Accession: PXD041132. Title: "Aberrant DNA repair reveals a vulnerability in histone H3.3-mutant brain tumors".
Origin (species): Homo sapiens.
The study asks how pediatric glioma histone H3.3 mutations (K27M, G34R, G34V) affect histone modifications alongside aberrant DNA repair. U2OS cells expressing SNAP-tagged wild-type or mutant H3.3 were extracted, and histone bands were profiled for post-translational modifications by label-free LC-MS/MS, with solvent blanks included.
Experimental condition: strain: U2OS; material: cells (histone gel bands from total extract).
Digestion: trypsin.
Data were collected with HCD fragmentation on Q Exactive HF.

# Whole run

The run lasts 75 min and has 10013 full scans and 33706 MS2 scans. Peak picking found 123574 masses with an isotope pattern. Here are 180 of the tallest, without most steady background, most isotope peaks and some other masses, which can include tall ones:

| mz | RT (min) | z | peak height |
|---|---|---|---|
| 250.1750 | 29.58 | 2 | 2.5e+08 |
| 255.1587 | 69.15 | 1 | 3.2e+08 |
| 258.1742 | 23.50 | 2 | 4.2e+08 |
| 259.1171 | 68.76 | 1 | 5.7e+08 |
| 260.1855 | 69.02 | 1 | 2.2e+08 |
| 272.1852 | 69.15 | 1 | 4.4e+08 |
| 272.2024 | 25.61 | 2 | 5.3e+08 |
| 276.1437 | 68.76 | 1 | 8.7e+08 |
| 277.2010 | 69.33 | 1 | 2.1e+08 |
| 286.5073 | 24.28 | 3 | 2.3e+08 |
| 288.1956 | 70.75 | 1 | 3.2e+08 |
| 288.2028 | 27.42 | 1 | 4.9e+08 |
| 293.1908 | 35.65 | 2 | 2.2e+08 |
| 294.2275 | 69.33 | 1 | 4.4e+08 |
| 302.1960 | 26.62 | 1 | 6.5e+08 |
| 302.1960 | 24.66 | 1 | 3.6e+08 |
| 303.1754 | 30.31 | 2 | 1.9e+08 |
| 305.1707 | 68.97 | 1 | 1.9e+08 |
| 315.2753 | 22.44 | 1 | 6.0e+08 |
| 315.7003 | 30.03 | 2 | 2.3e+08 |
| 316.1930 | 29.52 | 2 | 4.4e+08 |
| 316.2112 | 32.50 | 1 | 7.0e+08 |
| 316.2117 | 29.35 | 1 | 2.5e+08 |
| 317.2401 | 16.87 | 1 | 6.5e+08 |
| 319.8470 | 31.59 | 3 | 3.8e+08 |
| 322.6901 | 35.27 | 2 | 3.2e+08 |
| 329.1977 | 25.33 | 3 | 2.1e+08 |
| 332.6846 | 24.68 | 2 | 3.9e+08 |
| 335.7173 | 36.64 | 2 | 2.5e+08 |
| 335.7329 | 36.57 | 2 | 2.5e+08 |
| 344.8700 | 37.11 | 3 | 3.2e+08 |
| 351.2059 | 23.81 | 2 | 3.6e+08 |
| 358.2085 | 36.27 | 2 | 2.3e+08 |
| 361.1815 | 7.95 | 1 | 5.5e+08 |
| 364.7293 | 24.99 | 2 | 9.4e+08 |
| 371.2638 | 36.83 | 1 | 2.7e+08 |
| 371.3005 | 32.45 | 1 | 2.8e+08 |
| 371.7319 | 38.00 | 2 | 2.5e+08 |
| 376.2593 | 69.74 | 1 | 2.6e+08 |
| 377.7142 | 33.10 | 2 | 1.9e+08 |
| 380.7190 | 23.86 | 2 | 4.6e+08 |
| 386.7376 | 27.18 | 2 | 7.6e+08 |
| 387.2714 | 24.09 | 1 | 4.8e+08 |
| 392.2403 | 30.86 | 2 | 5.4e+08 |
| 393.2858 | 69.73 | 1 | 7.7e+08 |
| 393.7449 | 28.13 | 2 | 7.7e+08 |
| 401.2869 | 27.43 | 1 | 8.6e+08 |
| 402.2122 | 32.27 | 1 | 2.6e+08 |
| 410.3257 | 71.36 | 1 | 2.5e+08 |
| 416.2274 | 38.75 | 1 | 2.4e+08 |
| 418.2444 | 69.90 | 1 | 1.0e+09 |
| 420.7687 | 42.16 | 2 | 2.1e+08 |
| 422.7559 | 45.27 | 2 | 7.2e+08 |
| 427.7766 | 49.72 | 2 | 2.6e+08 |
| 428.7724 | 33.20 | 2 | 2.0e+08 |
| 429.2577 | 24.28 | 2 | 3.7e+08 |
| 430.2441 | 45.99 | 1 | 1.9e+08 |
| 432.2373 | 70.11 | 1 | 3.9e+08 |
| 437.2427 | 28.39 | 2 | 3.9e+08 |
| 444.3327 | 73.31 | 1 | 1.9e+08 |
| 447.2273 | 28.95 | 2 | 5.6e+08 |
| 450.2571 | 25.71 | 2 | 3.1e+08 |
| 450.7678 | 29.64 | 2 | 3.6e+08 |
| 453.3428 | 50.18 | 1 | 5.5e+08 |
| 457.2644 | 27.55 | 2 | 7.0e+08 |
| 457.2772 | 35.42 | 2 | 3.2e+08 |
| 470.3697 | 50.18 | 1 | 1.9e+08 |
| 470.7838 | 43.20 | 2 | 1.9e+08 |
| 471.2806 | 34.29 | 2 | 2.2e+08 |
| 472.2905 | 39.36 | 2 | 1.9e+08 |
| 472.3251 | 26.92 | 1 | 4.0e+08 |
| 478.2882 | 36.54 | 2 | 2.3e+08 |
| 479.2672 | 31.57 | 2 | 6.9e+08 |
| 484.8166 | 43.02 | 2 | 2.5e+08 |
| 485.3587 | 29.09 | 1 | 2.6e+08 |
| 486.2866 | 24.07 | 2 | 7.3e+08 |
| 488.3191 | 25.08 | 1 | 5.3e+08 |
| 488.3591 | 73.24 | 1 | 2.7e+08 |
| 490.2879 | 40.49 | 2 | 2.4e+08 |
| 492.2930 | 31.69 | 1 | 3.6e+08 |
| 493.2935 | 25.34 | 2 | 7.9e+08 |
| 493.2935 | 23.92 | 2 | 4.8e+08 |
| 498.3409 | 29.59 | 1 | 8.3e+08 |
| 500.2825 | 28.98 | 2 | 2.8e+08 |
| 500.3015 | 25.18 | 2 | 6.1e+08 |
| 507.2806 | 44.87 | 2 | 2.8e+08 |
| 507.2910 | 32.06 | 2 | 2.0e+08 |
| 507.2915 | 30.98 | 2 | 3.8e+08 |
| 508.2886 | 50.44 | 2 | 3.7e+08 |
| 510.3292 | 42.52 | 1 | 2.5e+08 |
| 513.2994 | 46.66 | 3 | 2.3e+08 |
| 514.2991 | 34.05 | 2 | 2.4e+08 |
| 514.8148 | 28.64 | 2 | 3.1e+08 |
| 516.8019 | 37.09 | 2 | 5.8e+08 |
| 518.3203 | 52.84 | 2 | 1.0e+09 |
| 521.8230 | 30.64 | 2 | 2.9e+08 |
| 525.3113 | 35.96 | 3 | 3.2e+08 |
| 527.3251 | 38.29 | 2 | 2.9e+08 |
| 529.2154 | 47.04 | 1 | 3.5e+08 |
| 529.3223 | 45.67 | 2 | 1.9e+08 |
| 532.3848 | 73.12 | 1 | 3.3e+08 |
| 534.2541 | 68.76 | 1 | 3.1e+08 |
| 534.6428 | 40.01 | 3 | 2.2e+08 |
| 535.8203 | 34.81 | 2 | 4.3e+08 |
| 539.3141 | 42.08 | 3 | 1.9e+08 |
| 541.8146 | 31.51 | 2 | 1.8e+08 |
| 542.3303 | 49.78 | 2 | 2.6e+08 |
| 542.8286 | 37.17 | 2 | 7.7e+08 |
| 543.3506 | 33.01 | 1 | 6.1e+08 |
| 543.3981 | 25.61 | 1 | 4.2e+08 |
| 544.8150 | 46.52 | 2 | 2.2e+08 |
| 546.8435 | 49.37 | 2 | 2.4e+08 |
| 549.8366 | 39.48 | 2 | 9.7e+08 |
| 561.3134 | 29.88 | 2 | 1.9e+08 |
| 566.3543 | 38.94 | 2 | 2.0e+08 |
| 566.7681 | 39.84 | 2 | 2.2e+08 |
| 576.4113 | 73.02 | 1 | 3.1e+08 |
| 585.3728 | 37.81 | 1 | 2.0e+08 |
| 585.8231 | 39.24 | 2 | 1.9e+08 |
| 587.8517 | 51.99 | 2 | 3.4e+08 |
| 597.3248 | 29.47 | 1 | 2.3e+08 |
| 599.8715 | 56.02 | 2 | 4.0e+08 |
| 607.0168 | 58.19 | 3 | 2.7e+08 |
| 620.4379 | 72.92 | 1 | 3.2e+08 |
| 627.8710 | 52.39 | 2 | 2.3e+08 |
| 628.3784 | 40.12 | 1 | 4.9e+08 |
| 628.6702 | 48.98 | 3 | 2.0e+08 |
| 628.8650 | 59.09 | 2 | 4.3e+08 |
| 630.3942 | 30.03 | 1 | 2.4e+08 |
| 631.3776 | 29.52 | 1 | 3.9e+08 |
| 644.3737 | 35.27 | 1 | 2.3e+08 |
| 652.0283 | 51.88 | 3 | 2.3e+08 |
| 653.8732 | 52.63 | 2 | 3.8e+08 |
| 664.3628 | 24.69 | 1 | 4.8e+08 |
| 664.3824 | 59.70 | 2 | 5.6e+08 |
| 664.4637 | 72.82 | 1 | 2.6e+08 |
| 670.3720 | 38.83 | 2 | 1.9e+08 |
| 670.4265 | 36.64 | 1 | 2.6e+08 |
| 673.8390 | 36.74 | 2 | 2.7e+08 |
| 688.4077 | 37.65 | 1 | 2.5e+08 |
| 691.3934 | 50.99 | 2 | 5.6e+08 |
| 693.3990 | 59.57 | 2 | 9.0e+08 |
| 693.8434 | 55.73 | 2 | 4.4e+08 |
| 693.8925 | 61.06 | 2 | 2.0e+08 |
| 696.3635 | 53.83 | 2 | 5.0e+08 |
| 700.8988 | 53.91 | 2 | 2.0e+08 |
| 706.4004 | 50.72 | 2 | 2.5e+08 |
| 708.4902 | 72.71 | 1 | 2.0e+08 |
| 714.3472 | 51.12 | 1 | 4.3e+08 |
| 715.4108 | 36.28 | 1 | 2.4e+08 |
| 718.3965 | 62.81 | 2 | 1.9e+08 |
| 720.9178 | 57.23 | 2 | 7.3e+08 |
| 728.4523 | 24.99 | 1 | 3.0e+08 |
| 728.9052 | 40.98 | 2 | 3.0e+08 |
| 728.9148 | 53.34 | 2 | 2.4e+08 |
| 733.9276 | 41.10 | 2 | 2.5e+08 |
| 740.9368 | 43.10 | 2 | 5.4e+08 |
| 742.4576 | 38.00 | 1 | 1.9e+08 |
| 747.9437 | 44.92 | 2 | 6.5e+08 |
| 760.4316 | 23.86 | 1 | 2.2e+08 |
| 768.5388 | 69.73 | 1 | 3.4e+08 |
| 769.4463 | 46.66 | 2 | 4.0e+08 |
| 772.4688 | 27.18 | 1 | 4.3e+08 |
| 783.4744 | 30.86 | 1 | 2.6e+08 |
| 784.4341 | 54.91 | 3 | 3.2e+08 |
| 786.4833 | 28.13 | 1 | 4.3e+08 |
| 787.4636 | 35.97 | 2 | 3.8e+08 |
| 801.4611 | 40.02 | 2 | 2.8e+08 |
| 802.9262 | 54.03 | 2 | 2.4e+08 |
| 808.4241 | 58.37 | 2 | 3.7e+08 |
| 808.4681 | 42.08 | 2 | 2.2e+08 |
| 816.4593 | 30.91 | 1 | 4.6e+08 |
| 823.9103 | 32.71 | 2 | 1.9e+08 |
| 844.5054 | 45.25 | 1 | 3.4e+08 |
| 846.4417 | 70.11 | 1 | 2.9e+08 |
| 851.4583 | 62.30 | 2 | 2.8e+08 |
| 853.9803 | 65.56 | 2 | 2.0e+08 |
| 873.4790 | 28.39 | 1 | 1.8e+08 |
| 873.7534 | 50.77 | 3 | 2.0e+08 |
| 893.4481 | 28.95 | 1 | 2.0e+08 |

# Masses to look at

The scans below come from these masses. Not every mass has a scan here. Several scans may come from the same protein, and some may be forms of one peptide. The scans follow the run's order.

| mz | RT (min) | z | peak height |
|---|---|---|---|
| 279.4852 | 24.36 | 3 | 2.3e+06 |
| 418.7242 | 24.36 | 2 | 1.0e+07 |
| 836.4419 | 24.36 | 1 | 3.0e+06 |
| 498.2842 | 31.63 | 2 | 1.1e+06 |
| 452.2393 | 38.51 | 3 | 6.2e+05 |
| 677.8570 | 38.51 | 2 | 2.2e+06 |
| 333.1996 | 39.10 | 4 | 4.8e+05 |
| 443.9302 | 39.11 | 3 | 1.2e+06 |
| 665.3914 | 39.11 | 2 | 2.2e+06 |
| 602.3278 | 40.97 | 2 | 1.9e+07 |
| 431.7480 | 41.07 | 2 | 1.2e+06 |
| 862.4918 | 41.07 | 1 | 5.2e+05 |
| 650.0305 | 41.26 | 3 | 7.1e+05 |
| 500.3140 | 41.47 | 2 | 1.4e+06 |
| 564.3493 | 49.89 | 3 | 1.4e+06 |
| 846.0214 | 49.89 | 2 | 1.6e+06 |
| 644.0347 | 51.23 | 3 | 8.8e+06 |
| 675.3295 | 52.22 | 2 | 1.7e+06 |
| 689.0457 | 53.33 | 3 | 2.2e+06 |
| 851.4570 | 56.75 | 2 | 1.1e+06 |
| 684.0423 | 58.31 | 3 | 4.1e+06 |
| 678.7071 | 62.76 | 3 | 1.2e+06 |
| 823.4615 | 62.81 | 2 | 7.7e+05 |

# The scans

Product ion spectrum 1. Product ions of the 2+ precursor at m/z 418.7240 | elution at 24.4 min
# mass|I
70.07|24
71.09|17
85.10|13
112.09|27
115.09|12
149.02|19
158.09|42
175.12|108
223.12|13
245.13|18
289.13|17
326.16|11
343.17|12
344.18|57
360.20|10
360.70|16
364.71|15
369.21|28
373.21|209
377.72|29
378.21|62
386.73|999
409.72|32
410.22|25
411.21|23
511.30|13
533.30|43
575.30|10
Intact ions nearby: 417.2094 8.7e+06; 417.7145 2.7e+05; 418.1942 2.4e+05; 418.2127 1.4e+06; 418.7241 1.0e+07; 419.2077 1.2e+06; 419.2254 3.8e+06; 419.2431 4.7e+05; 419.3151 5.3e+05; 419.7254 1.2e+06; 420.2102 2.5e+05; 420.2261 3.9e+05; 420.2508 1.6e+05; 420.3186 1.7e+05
Peak identities: 175.12: y1 +R, 533.30: y5, 575.30: b5, 158.09: y1-17, 245.13: y2-17, 511.30: b5-64, 386.73: precursor-64(2+), 409.72: precursor-18(2+), 410.22: precursor-17(2+), 112.09: immonium R-17
Best candidate: M[Oxidation]RGTISR
Probability correct: 0.90

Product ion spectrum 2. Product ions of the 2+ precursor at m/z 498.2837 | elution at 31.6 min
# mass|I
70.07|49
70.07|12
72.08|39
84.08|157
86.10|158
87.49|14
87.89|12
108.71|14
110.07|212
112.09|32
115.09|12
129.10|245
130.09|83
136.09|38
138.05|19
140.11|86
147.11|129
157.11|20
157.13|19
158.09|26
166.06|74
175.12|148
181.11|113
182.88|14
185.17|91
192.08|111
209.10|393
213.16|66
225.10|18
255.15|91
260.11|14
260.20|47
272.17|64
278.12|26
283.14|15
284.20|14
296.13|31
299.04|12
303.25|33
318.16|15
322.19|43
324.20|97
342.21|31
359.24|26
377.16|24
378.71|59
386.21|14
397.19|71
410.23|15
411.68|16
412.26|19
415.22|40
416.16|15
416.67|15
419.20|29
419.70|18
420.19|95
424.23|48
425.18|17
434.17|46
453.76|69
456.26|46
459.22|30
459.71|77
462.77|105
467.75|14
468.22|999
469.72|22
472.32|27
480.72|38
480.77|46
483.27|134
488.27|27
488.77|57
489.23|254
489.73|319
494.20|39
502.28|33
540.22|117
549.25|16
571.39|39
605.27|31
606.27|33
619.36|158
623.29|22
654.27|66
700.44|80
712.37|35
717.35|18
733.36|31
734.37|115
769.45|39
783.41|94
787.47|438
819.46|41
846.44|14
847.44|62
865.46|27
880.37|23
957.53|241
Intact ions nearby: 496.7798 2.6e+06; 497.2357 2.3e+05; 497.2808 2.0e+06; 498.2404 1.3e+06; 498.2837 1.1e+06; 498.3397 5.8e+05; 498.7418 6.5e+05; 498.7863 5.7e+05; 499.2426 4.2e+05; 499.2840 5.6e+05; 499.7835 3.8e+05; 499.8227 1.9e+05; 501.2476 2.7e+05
Peak identities: 175.12: y1 +R, 359.24: y2 +K[Propionyl], 472.32: y3 +I, 571.39: y4 +V, 700.44: y5 +E, 787.47: y6 +S, 462.77: y7(2+) +H, 209.10: b2 +AH, 296.13: b3 +S, 425.18: b4 +E, 157.11: y1-18, 158.09: y1-17, 342.21: y2-17, 769.45: y6-18, 453.76: y7-18(2+), 278.12: b3-18, 181.11: a2, 72.08: immonium V, 86.10: immonium L/I, 110.07: immonium H, 112.09: immonium R-17
Best candidate: AHSEVIK[Propionyl]R
Probability correct: 0.90

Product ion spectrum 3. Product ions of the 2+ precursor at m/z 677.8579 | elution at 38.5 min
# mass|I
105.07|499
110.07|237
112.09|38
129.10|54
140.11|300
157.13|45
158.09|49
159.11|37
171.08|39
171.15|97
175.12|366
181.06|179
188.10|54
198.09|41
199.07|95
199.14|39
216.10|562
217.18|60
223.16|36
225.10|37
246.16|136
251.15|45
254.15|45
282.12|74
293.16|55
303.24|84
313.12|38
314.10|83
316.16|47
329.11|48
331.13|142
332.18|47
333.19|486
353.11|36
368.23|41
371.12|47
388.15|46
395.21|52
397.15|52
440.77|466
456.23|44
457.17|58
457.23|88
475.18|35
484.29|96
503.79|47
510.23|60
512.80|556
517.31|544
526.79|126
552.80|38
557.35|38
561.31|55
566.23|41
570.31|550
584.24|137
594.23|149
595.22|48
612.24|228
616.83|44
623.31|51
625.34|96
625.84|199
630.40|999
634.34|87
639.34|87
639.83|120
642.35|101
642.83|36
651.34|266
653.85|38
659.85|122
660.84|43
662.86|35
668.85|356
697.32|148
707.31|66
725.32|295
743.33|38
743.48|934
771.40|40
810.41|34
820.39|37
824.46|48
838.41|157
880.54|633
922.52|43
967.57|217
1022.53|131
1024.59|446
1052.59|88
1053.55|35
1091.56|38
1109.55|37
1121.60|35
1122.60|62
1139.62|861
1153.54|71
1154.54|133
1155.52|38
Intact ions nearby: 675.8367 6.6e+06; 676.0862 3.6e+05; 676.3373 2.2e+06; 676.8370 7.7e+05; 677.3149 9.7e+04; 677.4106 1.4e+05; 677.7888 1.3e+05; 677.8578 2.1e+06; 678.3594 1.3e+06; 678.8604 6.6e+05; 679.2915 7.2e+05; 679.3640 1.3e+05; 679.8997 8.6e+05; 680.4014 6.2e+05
Peak identities: 175.12: y1 +R, 246.16: y2 +A, 333.19: y3 +S, 517.31: y4 +K[Propionyl], 630.40: y5 +L, 743.48: y6 +L, 880.54: y7 +H, 440.77: y7(2+), 967.57: y8 +S, 484.29: y8(2+), 1024.59: y9 +G, 512.80: y9(2+), 1139.62: y10 +D, 570.31: y10(2+), 634.34: y11(2+) +Q, 216.10: b2 +SQ, 331.13: b3 +D, 388.15: b4 +G, 475.18: b5 +S, 612.24: b6 +H, 725.32: b7 +L, 838.41: b8 +L, 1022.53: b9 +K[Propionyl], 1109.55: b10 +S, 158.09: y1-17, 316.16: y3-17, 503.79: y9-18(2+), 1121.60: y10-18, 1122.60: y10-17, 561.31: y10-18(2+), 625.34: y11-18(2+), 625.84: y11-17(2+), 198.09: b2-18, 199.07: b2-17, 313.12: b3-18, 314.10: b3-17, 371.12: b4-17, 457.17: b5-18, 594.23: b6-18, 707.31: b7-18, 820.39: b8-18, 1091.56: b10-18, 188.10: a2, 584.24: a6, 810.41: a8, 668.85: precursor-18(2+), 223.16: internal-HL-28, 225.10: internal-SH, 251.15: internal-HL, 282.12: internal-GSH, 395.21: internal-GSHL, 397.15: internal-DGSH, 110.07: immonium H, 112.09: immonium R-17
Best candidate: SQDGSHLLK[Propionyl]SAR
Probability correct: 0.90

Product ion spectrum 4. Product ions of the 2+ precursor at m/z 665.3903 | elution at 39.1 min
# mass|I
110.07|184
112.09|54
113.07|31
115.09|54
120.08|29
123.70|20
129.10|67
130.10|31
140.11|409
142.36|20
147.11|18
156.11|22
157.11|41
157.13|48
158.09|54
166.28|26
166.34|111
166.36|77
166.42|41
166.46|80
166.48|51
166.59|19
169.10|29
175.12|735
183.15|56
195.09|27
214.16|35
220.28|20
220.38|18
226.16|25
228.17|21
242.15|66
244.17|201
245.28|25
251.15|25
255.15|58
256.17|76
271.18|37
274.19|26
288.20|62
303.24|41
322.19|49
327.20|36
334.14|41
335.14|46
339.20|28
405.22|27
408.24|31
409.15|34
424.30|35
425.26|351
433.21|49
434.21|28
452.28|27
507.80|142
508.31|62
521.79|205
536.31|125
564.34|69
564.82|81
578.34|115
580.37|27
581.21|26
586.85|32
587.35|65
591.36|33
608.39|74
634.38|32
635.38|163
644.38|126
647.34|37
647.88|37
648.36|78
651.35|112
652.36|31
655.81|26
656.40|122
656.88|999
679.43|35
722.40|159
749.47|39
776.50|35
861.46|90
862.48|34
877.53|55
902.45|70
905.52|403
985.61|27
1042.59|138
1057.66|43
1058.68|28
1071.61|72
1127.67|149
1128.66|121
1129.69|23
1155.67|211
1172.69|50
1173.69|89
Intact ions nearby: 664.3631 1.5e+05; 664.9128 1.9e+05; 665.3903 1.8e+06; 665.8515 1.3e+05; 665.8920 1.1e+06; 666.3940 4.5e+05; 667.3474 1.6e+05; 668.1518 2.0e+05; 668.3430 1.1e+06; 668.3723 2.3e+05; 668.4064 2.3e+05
Peak identities: 175.12: y1 +R, 288.20: y2 +L, 425.26: y3 +H, 651.35: y5 +PE, 722.40: y6 +A, 242.15: b2 +K[Propionyl]G, 339.20: b3 +P, 452.28: b4 +I, 608.39: b5 +R, 679.43: b6 +A, 905.52: b8 +PE, 1042.59: b9 +H, 521.79: b9(2+), 1155.67: b10 +L, 578.34: b10(2+), 157.11: y1-18, 158.09: y1-17, 271.18: y2-17, 408.24: y3-17, 861.46: y7-17, 1071.61: y9-17, 536.31: y9-17(2+), 564.82: y10-17(2+), 591.36: b5-17, 157.13: a1, 214.16: a2, 877.53: a8, 1127.67: a10, 656.88: precursor-17(2+), 169.10: internal-AP, 251.15: internal-HL, 110.07: immonium H, 112.09: immonium R-17
Best candidate: K[Propionyl]GPIRAPEHLR
Probability correct: 0.85

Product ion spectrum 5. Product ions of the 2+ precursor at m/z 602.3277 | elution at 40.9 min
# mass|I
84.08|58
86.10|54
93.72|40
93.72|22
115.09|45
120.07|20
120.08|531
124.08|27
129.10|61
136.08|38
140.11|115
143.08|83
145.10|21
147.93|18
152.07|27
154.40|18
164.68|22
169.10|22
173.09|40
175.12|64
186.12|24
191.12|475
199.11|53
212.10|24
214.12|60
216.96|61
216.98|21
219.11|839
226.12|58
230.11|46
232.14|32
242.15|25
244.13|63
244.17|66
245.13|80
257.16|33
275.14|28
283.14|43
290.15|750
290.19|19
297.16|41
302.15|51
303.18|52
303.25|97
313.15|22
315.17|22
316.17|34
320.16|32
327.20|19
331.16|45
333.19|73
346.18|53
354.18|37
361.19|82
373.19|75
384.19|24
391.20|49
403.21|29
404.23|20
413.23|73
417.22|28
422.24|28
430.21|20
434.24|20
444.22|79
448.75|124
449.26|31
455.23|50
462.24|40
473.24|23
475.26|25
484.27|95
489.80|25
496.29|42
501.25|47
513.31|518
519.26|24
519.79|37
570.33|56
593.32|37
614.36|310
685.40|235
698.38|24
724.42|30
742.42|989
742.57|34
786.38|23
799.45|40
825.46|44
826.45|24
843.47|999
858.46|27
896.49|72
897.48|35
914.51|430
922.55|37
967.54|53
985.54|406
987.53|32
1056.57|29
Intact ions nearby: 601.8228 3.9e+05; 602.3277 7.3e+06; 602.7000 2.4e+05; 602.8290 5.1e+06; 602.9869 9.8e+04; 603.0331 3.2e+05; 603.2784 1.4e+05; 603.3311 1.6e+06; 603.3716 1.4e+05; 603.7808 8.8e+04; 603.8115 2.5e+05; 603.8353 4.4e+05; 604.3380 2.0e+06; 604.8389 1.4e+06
Peak identities: 175.12: y1 +R, 232.14: y2 +G, 303.18: y3 +A, 513.31: y5 +PI, 614.36: y6 +T, 685.40: y7 +A, 742.42: y8 +G, 843.47: y9 +T, 422.24: y9(2+), 914.51: y10 +A, 985.54: y11 +A, 1056.57: y12 +A, 219.11: b2 +FA, 290.15: b3 +A, 361.19: b4 +A, 462.24: b5 +T, 519.26: b6 +G, 496.29: y5-17, 724.42: y8-18, 825.46: y9-18, 826.45: y9-17, 413.23: y9-18(2+), 896.49: y10-18, 897.48: y10-17, 448.75: y10-18(2+), 967.54: y11-18, 484.27: y11-18(2+), 519.79: y12-18(2+), 444.22: b5-18, 501.25: b6-18, 191.12: a2, 333.19: a4, 434.24: a5, 593.32: precursor-18(2+), 115.09: internal-AA-28, 143.08: internal-AA, 145.10: internal-AT-28, 173.09: internal-AT, 199.11: internal-TP, 212.10: internal-ATG-18, 214.12: internal-AAA, 226.12: internal-AAT-18, 230.11: internal-ATG, 242.15: internal-IAG, 244.13: internal-AAT, 315.17: internal-AAAT, 331.16: internal-TGAT, 86.10: immonium L/I, 120.08: immonium F
Best candidate: FAAATGATPIAGR
Probability correct: 0.99

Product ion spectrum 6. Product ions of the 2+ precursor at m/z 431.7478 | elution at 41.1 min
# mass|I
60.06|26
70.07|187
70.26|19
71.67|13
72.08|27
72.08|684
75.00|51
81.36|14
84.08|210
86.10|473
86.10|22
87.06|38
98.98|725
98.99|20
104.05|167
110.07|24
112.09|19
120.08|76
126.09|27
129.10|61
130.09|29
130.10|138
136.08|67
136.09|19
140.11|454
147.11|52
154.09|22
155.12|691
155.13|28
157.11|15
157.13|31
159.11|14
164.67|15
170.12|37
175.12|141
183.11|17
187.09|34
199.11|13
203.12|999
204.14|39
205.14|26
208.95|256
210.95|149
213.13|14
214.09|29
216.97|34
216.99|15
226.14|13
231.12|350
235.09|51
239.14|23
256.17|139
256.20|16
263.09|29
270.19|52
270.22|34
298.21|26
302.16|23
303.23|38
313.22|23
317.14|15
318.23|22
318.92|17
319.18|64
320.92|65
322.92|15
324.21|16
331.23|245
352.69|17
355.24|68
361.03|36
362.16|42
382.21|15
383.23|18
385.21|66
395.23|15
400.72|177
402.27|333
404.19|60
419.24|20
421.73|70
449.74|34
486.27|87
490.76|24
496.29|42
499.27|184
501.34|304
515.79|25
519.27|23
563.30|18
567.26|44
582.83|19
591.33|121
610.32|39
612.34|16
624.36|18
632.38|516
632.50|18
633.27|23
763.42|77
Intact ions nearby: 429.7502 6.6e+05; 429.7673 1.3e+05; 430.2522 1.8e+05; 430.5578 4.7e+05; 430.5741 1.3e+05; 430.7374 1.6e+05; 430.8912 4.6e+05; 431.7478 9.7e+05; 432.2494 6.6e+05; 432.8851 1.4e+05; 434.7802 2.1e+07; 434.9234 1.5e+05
Peak identities: 147.11: y1 +K, 331.23: y2 +K[Propionyl], 402.27: y3 +A, 501.34: y4 +V, 632.38: y5 +M, 763.42: y6 +M, 382.21: y6(2+), 231.12: b2 +VM, 362.16: b3 +M, 129.10: y1-18, 130.09: y1-17, 313.22: y2-18, 203.12: a2, 302.16: internal-MVA, 355.24: internal-VAK[Propionyl], 486.27: internal-MVAK[Propionyl], 72.08: immonium V, 84.08: immonium K-17, 104.05: immonium M
Best candidate: VMMVAK[Propionyl]K
Probability correct: 0.90

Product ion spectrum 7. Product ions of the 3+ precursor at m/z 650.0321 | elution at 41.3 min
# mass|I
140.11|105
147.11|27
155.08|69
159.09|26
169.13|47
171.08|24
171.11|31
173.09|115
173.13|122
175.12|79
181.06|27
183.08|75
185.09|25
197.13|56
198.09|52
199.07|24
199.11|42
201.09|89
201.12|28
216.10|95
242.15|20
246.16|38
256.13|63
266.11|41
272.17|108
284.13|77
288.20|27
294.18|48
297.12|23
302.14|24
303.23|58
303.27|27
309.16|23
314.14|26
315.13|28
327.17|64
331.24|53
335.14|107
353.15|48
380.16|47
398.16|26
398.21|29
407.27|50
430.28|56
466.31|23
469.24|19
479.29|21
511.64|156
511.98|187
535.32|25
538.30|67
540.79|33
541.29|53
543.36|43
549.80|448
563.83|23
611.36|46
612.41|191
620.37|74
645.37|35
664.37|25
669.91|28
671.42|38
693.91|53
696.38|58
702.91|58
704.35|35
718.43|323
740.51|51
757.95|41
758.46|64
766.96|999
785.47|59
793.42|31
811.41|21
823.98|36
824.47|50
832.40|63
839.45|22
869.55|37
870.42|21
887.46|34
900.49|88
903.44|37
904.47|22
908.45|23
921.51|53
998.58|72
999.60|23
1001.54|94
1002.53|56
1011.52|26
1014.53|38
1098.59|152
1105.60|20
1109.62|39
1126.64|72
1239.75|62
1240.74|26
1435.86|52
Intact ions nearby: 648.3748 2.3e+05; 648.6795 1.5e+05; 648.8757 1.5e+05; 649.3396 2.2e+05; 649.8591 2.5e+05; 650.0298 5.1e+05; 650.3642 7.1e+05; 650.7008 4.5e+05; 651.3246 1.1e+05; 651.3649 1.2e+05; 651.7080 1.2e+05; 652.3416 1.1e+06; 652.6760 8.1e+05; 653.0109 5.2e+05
Peak identities: 147.11: y1 +K, 331.24: y2 +K[Propionyl], 612.41: y4 +PK[Propionyl], 740.51: y5 +K, 869.55: y6 +E, 998.58: y7 +E, 1126.64: y8 +Q, 563.83: y8(2+), 620.37: y9(2+) +I, 669.91: y10(2+) +V, 1435.86: y11 +P, 718.43: y11(2+), 766.96: y12(2+) +P, 823.98: y13(2+) +N, 201.09: b2 +EA, 302.14: b3 +T, 1109.62: y8-17, 757.95: y12-18(2+), 183.08: b2-18, 284.13: b3-18, 173.09: a2, 294.18: internal-PPV, 407.27: internal-PPVI, 466.31: internal-PK[Propionyl]K[Propionyl], 535.32: internal-PPVIQ, 664.37: internal-PPVIQE, 758.46: y12-18(2+) M+1
Best candidate: EATNPPVIQEEKPK[Propionyl]K[Propionyl]K
Probability correct: 0.85

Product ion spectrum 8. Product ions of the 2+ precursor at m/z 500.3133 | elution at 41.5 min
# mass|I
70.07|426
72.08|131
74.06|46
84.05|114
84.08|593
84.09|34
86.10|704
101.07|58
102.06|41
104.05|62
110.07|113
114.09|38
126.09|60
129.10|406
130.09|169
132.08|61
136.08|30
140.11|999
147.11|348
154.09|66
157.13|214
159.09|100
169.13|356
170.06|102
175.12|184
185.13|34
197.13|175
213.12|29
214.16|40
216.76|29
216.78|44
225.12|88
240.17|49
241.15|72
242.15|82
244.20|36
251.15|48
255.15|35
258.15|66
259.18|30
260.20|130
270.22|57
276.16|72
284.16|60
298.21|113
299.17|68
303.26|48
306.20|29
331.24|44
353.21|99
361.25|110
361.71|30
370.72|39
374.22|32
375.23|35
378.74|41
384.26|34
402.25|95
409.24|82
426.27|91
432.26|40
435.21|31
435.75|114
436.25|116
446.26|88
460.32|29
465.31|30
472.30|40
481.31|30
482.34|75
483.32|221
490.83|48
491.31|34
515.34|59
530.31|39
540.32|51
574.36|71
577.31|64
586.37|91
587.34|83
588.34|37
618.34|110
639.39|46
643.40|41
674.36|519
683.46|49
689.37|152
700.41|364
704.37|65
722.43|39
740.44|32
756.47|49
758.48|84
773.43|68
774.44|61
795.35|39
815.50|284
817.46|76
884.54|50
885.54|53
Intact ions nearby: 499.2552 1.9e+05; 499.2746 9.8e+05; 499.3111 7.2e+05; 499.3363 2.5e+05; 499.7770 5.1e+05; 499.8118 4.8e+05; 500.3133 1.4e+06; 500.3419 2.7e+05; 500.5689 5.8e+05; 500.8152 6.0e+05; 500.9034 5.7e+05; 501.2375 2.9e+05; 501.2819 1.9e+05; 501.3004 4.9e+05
Peak identities: 147.11: y1 +K, 260.20: y2 +L, 361.25: y3 +T, 460.32: y4 +V, 574.36: y5 +N, 758.48: y6 +K[Propionyl], 815.50: y7 +G, 242.15: b2 +K[Propionyl]G, 426.27: b3 +K[Propionyl], 540.32: b4 +N, 639.39: b5 +V, 740.44: b6 +T, 370.72: b6(2+), 129.10: y1-18, 130.09: y1-17, 225.12: b2-17, 722.43: b6-18, 361.71: b6-18(2+), 157.13: a1, 214.16: a2, 491.31: precursor-18(2+), 72.08: immonium V, 74.06: immonium T, 84.08: immonium K-17, 86.10: immonium L/I
Best candidate: K[Propionyl]GK[Propionyl]NVTLK
Probability correct: 0.65
Not ruled out: [Propionyl]-KGK[Propionyl]NVTLK, probability 0.25
The peaks do not settle the modification site.

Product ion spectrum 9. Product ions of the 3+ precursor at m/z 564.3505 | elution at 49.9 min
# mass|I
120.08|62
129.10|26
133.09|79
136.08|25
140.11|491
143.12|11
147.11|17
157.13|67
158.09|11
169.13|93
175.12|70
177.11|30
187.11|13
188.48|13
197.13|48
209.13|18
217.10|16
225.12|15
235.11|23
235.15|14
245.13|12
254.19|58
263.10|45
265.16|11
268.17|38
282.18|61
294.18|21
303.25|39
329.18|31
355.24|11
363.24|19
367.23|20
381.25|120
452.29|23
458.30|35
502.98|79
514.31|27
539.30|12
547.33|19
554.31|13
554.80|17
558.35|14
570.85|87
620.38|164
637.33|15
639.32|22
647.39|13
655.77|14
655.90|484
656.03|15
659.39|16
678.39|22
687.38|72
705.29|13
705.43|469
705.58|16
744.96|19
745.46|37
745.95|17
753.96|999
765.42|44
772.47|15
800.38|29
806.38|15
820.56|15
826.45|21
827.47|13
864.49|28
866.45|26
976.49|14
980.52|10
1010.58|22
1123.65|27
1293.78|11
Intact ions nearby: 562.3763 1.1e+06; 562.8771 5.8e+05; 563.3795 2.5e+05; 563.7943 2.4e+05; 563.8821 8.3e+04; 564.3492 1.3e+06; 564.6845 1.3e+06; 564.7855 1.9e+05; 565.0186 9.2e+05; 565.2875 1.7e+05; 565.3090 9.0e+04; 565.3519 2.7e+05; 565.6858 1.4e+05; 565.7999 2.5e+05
Peak identities: 175.12: y1 +R, 687.38: y6, 514.31: y8(2+) +K[Propionyl]R, 570.85: y9(2+) +L, 620.38: y10(2+) +V, 655.90: y11(2+) +A, 705.43: y12(2+) +V, 753.96: y13(2+) +P, 502.98: y13(3+), 282.18: b2 +K[Propionyl]P, 381.25: b3 +V, 452.29: b4 +A, 158.09: y1-17, 245.13: y2-17, 826.45: y7-17, 1010.58: y8-17, 1123.65: y9-17, 1293.78: y11-17, 647.39: y11-17(2+), 744.96: y13-18(2+), 265.16: b2-17, 363.24: b3-18, 157.13: a1, 254.19: a2, 558.35: precursor-18(3+), 169.13: internal-PV-28, 197.13: internal-PV, 268.17: internal-PVA, 329.18: internal-SQL, 367.23: internal-PVAV
Best candidate: K[Propionyl]PVAVLK[Propionyl]RPSQLSR
Probability correct: 0.90

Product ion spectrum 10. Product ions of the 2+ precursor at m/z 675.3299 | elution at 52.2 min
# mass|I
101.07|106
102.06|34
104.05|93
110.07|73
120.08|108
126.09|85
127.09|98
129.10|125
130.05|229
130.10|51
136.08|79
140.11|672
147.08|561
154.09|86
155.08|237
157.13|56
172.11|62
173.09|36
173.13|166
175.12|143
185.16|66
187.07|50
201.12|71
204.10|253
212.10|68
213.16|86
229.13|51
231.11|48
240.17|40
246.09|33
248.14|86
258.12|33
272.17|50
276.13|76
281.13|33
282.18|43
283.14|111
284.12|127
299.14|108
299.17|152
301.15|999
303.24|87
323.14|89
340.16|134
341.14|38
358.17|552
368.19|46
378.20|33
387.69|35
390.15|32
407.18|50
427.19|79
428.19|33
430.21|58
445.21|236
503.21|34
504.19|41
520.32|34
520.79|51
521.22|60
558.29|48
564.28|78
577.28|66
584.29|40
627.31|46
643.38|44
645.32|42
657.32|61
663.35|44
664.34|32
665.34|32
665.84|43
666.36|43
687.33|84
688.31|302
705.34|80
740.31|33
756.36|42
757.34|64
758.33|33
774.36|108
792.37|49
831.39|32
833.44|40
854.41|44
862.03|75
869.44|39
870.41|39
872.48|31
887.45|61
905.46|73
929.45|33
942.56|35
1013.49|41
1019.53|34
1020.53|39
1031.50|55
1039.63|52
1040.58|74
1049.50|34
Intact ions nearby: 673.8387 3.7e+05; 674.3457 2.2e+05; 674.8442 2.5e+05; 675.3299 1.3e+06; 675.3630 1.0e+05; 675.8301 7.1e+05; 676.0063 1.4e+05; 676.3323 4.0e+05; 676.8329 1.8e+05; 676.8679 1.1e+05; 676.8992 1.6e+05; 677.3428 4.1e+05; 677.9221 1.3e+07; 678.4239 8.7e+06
Peak identities: 147.08: y1 +Q, 204.10: y2 +G, 301.15: y3 +P, 358.17: y4 +G, 445.21: y5 +S, 558.29: y6 +L, 645.32: y7 +S, 276.13: b2 +QF, 407.18: b3 +M, 521.22: b4 +N, 705.34: b5 +K[Propionyl], 792.37: b6 +S, 905.46: b7 +L, 1049.50: b9 +SG, 130.05: y1-17, 187.07: y2-17, 283.14: y3-18, 284.12: y3-17, 340.16: y4-18, 341.14: y4-17, 427.19: y5-18, 627.31: y7-18, 258.12: b2-18, 390.15: b3-17, 503.21: b4-18, 504.19: b4-17, 687.33: b5-18, 688.31: b5-17, 774.36: b6-18, 387.69: b6-18(2+), 887.45: b7-18, 1031.50: b9-18, 101.07: a1, 248.14: a2, 127.09: internal-GP-28, 155.08: internal-GP, 173.13: internal-SL-28, 201.12: internal-SL, 212.10: internal-GPG, 246.09: internal-MN, 299.14: internal-SGPG, 299.17: internal-NK[Propionyl], 430.21: internal-MNK[Propionyl], 577.28: internal-FMNK[Propionyl], 104.05: immonium M, 120.08: immonium F
Best candidate: QFMNK[Propionyl]SLSGPGQ
Probability correct: 0.90

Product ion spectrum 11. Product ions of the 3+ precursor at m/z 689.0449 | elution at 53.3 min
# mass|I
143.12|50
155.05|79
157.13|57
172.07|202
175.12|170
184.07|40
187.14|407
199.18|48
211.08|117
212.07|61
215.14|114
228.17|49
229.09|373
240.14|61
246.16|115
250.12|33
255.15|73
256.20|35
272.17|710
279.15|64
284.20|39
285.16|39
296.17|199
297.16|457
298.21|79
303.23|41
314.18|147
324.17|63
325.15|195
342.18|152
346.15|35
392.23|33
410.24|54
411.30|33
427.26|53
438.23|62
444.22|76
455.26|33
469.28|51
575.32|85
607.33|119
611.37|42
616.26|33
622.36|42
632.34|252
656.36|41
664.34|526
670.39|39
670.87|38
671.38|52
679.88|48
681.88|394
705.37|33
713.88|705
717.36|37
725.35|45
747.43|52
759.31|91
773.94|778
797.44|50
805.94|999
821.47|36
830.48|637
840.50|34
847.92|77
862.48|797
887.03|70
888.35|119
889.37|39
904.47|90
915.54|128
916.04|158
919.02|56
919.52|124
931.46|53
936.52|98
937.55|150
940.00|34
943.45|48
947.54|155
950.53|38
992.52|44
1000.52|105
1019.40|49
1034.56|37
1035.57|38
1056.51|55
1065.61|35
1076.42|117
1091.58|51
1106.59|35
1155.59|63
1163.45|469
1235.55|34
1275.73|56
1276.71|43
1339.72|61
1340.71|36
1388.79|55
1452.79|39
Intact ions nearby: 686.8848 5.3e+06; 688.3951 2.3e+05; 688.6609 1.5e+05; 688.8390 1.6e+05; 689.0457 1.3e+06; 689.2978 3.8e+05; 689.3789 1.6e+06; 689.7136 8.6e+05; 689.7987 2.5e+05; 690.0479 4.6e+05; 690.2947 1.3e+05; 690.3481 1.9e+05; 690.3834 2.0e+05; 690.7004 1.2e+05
Peak identities: 175.12: y1 +R, 272.17: y2 +P, 1000.52: y8, 607.33: y10(2+) +GR, 664.34: y11(2+) +N, 713.88: y12(2+) +V, 805.94: y13(2+) +K[Propionyl], 862.48: y14(2+) +I, 919.02: y15(2+) +L, 947.54: y16(2+) +G, 172.07: b2 +GN, 229.09: b3 +G, 342.18: b4 +L, 455.26: b5 +I, 255.15: y2-17, 936.52: y8-64, 575.32: y10-64(2+), 632.34: y11-64(2+), 681.88: y12-64(2+), 705.37: y12-17(2+), 773.94: y13-64(2+), 830.48: y14-64(2+), 887.03: y15-64(2+), 915.54: y16-64(2+), 155.05: b2-17, 211.08: b3-18, 212.07: b3-17, 324.17: b4-18, 325.15: b4-17, 438.23: b5-17, 622.36: b6-17, 314.18: a4, 256.20: internal-K[Propionyl]V-28, 284.20: internal-K[Propionyl]V, 285.16: internal-NGL, 298.21: internal-IK[Propionyl], 411.30: internal-LIK[Propionyl], 916.04: y16-64(2+) M+1
Best candidate: GNGLIK[Propionyl]VNGRPLEM[Oxidation]IEPR
Probability correct: 0.90

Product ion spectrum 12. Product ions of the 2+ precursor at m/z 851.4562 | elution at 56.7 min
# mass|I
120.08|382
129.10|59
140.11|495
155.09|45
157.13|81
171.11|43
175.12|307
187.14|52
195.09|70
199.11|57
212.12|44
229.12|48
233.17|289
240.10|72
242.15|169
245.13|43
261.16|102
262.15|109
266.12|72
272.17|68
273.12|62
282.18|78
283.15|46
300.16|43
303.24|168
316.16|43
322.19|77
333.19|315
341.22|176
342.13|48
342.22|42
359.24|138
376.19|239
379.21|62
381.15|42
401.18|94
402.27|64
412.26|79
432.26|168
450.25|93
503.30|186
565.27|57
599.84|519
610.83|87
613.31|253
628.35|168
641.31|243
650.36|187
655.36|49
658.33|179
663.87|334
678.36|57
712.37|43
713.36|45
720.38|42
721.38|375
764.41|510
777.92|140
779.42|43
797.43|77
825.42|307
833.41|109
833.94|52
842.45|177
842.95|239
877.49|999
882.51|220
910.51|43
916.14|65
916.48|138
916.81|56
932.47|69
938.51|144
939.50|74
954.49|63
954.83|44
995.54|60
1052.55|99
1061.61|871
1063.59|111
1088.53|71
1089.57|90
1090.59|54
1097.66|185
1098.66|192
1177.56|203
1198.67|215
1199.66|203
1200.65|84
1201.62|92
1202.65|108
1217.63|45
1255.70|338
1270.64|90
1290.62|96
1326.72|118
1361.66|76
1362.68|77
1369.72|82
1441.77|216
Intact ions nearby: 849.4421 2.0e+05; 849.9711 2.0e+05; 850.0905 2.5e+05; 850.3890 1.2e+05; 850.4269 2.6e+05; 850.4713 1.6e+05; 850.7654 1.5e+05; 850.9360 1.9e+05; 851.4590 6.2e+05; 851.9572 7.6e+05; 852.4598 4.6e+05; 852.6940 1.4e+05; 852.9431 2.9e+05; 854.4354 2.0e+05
Peak identities: 175.12: y1 +R, 262.15: y2 +S, 333.19: y3 +A, 432.26: y4 +V, 503.30: y5 +A, 650.36: y6 +F, 764.41: y7 +N, 877.49: y8 +L, 1061.61: y9 +K[Propionyl], 1198.67: y10 +H, 599.84: y10(2+), 1255.70: y11 +G, 628.35: y11(2+), 1326.72: y12 +A, 663.87: y12(2+), 1441.77: y13 +D, 721.38: y13(2+), 777.92: y14(2+) +L, 261.16: b2 +FL, 376.19: b3 +D, 641.31: b6 +AGH, 825.42: b7 +K[Propionyl], 938.51: b8 +L, 1052.55: b9 +N, 1369.72: b12 +FAV, 245.13: y2-17, 316.16: y3-17, 655.36: y12-17(2+), 712.37: b13-17(2+), 233.17: a2, 613.31: a6, 797.43: a7, 842.45: precursor-18(2+), 842.95: precursor-17(2+), 171.11: internal-AV, 195.09: internal-GH, 229.12: internal-LD, 242.15: internal-AVA, 266.12: internal-AGH, 300.16: internal-LDA, 322.19: internal-HK[Propionyl], 379.21: internal-GHK[Propionyl], 381.15: internal-DAGH, 412.26: internal-K[Propionyl]LN, 450.25: internal-AGHK[Propionyl], 120.08: immonium F
Best candidate: FLDAGHK[Propionyl]LNFAVASR
Probability correct: 0.90

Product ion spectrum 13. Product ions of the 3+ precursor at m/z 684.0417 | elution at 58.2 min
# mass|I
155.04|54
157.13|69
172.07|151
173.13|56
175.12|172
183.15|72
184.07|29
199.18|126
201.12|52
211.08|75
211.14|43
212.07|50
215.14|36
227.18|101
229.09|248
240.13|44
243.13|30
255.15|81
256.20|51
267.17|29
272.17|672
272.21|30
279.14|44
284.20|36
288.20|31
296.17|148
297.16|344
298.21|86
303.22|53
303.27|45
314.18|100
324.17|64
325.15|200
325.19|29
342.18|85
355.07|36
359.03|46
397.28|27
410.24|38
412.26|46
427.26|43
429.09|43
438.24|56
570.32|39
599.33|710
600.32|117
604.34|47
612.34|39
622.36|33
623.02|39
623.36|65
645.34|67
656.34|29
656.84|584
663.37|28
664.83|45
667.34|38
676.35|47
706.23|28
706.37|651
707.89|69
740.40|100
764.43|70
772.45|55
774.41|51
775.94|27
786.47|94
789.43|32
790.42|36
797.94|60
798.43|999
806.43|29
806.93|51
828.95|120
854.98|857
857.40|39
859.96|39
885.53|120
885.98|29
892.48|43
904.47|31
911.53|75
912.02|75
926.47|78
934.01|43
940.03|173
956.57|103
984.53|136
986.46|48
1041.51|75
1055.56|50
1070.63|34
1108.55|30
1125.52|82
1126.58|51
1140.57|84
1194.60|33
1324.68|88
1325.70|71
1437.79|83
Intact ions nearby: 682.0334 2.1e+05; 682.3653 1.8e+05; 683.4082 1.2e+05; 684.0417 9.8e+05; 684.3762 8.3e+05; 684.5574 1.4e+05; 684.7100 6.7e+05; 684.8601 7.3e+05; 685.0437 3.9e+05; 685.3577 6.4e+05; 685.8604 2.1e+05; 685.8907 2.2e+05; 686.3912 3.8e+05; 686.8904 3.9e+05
Peak identities: 175.12: y1 +R, 272.17: y2 +P, 645.34: y5 +MIE, 984.53: y8 +PLE, 599.33: y10(2+) +GR, 656.34: y11(2+) +N, 798.43: y13(2+) +K[Carbamidomethyl]V, 854.98: y14(2+) +I, 911.53: y15(2+) +L, 940.03: y16(2+) +G, 172.07: b2 +GN, 229.09: b3 +G, 342.18: b4 +L, 255.15: y2-17, 789.43: y13-18(2+), 155.04: b2-17, 211.08: b3-18, 212.07: b3-17, 324.17: b4-18, 325.15: b4-17, 438.24: b5-17, 622.36: b6-18, 623.36: b6-17, 892.48: b9-18, 314.18: a4, 183.15: internal-PL-28, 199.18: internal-LI-28, 211.14: internal-PL, 215.14: internal-LE-28, 227.18: internal-LI, 243.13: internal-LE, 284.20: internal-GLI
Best candidate: GNGLIK[Carbamidomethyl]VNGRPLEMIEPR
Probability correct: 0.40

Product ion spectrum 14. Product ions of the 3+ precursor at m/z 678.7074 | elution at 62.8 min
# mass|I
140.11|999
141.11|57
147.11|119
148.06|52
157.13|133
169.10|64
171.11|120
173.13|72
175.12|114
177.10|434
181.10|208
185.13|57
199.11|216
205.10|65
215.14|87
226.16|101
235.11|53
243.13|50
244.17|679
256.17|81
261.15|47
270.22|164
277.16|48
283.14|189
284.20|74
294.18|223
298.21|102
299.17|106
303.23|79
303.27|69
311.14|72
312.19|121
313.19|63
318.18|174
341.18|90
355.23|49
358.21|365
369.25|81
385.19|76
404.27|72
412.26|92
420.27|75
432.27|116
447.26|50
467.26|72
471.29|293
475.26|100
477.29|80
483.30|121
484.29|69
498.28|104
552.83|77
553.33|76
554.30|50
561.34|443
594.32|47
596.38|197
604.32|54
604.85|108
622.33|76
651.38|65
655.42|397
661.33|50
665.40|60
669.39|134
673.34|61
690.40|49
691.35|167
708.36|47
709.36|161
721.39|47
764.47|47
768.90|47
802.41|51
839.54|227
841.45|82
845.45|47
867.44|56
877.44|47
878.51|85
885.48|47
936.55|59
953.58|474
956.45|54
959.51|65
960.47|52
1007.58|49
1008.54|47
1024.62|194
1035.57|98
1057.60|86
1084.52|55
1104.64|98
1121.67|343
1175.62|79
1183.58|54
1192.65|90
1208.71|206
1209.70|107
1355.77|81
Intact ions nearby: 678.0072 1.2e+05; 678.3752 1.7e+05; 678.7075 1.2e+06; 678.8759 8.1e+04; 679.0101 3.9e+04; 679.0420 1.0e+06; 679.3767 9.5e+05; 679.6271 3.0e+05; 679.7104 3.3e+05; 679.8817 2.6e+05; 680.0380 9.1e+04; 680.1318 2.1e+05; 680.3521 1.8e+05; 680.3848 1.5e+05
Peak identities: 147.11: y1 +K, 244.17: y2 +P, 358.21: y3 +N, 471.29: y4 +L, 655.42: y5 +K[Propionyl], 839.54: y6 +K[Propionyl], 420.27: y6(2+), 953.58: y7 +N, 477.29: y7(2+), 1024.62: y8 +A, 1121.67: y9 +P, 561.34: y9(2+), 1208.71: y10 +S, 604.85: y10(2+), 1355.77: y11 +F, 205.10: b2 +GF, 226.16: y2-18, 341.18: y3-17, 936.55: y7-17, 1104.64: y9-17, 552.83: y9-17(2+), 669.39: y11-18(2+), 385.19: b4-18, 498.28: b5-18, 661.33: b6-18, 177.10: a2, 169.10: internal-PA, 171.11: internal-PT-28, 181.10: internal-PT-18, 199.11: internal-PT, 215.14: internal-TI, 235.11: internal-FS, 270.22: internal-K[Propionyl]L-28, 277.16: internal-IY, 283.14: internal-PAN, 294.18: internal-PTI-18, 298.21: internal-K[Propionyl]L, 299.17: internal-NK[Propionyl], 311.14: internal-YF, 312.19: internal-PTI, 369.25: internal-K[Propionyl]K[Propionyl], 412.26: internal-K[Propionyl]LN, 467.26: internal-PANK[Propionyl], 475.26: internal-PTIY, 483.30: internal-NK[Propionyl]K[Propionyl], 596.38: internal-NK[Propionyl]K[Propionyl]L, 622.33: internal-PTIYF, 709.36: internal-PTIYFS, 764.47: internal-PANK[Propionyl]K[Propionyl]L
Best candidate: GFPTIYFSPANK[Propionyl]K[Propionyl]LNPK
Probability correct: 0.90

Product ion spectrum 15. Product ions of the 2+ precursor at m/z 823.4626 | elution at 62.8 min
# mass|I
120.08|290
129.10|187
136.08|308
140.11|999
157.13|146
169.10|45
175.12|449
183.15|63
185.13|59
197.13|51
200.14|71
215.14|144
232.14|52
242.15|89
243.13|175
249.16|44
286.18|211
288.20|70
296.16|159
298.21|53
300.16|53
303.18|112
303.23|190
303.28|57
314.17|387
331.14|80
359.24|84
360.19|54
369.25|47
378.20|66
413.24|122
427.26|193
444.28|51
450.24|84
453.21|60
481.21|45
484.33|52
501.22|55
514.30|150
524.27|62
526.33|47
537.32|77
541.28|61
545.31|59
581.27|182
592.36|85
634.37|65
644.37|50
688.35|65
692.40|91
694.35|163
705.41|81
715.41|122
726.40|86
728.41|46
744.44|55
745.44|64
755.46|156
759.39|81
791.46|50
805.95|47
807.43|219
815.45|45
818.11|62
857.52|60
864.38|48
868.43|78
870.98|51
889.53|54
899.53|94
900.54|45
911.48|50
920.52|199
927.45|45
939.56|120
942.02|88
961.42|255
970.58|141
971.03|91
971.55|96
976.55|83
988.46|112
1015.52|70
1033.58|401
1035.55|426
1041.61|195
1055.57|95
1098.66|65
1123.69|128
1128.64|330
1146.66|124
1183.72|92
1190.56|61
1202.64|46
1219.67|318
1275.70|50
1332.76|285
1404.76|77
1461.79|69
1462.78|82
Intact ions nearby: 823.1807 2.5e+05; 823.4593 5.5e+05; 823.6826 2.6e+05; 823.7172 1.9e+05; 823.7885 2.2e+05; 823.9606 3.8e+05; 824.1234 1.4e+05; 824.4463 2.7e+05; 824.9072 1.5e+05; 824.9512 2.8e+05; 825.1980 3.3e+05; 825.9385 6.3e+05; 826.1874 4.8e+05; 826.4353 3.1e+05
Peak identities: 175.12: y1 +R, 453.21: y3 +YD, 581.27: y4 +Q, 694.35: y5 +I, 807.43: y6 +L, 920.52: y7 +I, 1035.55: y8 +D, 1219.67: y9 +K[Propionyl], 1332.76: y10 +I, 1461.79: y11 +E, 314.17: b2 +K[Propionyl]E, 427.26: b3 +I, 726.40: b5 +K[Propionyl]D, 1202.64: y9-17, 296.16: b2-18, 157.13: a1, 286.18: a2, 413.24: internal-IK[Propionyl]D, 136.08: immonium Y
Best candidate: K[Propionyl]EIK[Propionyl]DILIQYDR
Probability correct: 0.80
Not ruled out: [Propionyl]-KEIK[Propionyl]DILIQYDR, probability 0.10
The peaks do not settle the modification site.

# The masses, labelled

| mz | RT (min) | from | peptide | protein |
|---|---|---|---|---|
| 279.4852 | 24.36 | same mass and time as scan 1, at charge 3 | M[Oxidation]RGTISR | RPSA (or a close relative) |
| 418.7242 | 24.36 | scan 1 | M[Oxidation]RGTISR | RPSA (or a close relative) |
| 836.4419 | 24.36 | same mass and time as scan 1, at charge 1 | M[Oxidation]RGTISR | RPSA (or a close relative) |
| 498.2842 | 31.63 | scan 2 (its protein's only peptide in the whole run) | AHSEVIK[Propionyl]R | MAGEC1 (rests on one peptide) |
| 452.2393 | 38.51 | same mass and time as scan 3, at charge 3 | SQDGSHLLK[Propionyl]SAR | BCKDK |
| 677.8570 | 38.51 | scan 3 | SQDGSHLLK[Propionyl]SAR | BCKDK |
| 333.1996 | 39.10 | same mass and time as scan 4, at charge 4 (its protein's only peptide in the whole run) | K[Propionyl]GPIRAPEHLR | RNF113A (rests on one peptide) |
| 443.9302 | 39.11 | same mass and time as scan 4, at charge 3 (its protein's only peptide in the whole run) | K[Propionyl]GPIRAPEHLR | RNF113A (rests on one peptide) |
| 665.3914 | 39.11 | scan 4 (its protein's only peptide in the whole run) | K[Propionyl]GPIRAPEHLR | RNF113A (rests on one peptide) |
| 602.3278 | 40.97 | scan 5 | FAAATGATPIAGR | RPSA (or a close relative) |
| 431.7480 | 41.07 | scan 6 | VMMVAK[Propionyl]K | PDIA3 |
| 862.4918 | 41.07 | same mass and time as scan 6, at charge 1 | VMMVAK[Propionyl]K | PDIA3 |
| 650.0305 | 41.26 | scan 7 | EATNPPVIQEEKPK[Propionyl]K[Propionyl]K | PDIA3 |
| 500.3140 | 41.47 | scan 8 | K[Propionyl]GK[Propionyl]NVTLK (site uncertain) | NAP1L1 |
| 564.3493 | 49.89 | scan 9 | K[Propionyl]PVAVLK[Propionyl]RPSQLSR | FYTTD1 |
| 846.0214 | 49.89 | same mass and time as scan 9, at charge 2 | K[Propionyl]PVAVLK[Propionyl]RPSQLSR | FYTTD1 |
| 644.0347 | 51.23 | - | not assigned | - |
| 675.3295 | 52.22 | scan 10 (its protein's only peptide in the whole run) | QFMNK[Propionyl]SLSGPGQ | ARPC3 (rests on one peptide) |
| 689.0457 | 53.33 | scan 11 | GNGLIK[Propionyl]VNGRPLEM[Oxidation]IEPR | RPS16 |
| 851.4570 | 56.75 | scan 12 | FLDAGHK[Propionyl]LNFAVASR | PDIA3 |
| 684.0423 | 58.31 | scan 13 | GNGLIK[Carbamidomethyl]VNGRPLEMIEPR (only a guess) | RPS16, if the peptide is right |
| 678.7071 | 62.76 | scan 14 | GFPTIYFSPANK[Propionyl]K[Propionyl]LNPK | PDIA3 |
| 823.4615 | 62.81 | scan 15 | K[Propionyl]EIK[Propionyl]DILIQYDR (site uncertain) | RPS16 |

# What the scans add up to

- Scans 1 and 5: 2 peptides of Small ribosomal subunit protein uS2 (RPSA, P08865). These scans cover residues 90-102 and 185-191 of its 295 residues. Each could also come from a close relative.
- Scans 6, 7, 12 and 14: 4 peptides of Protein disulfide-isomerase A3 (PDIA3, P30101). These scans cover residues 283-304, 449-465 and 483-498 of its 505 residues.
- Scans 11 and 15: 2 peptides of Small ribosomal subunit protein uS9 (RPS16, P62249). These scans cover residues 28-45 and 106-117 of its 146 residues. Scan 13 may belong here too.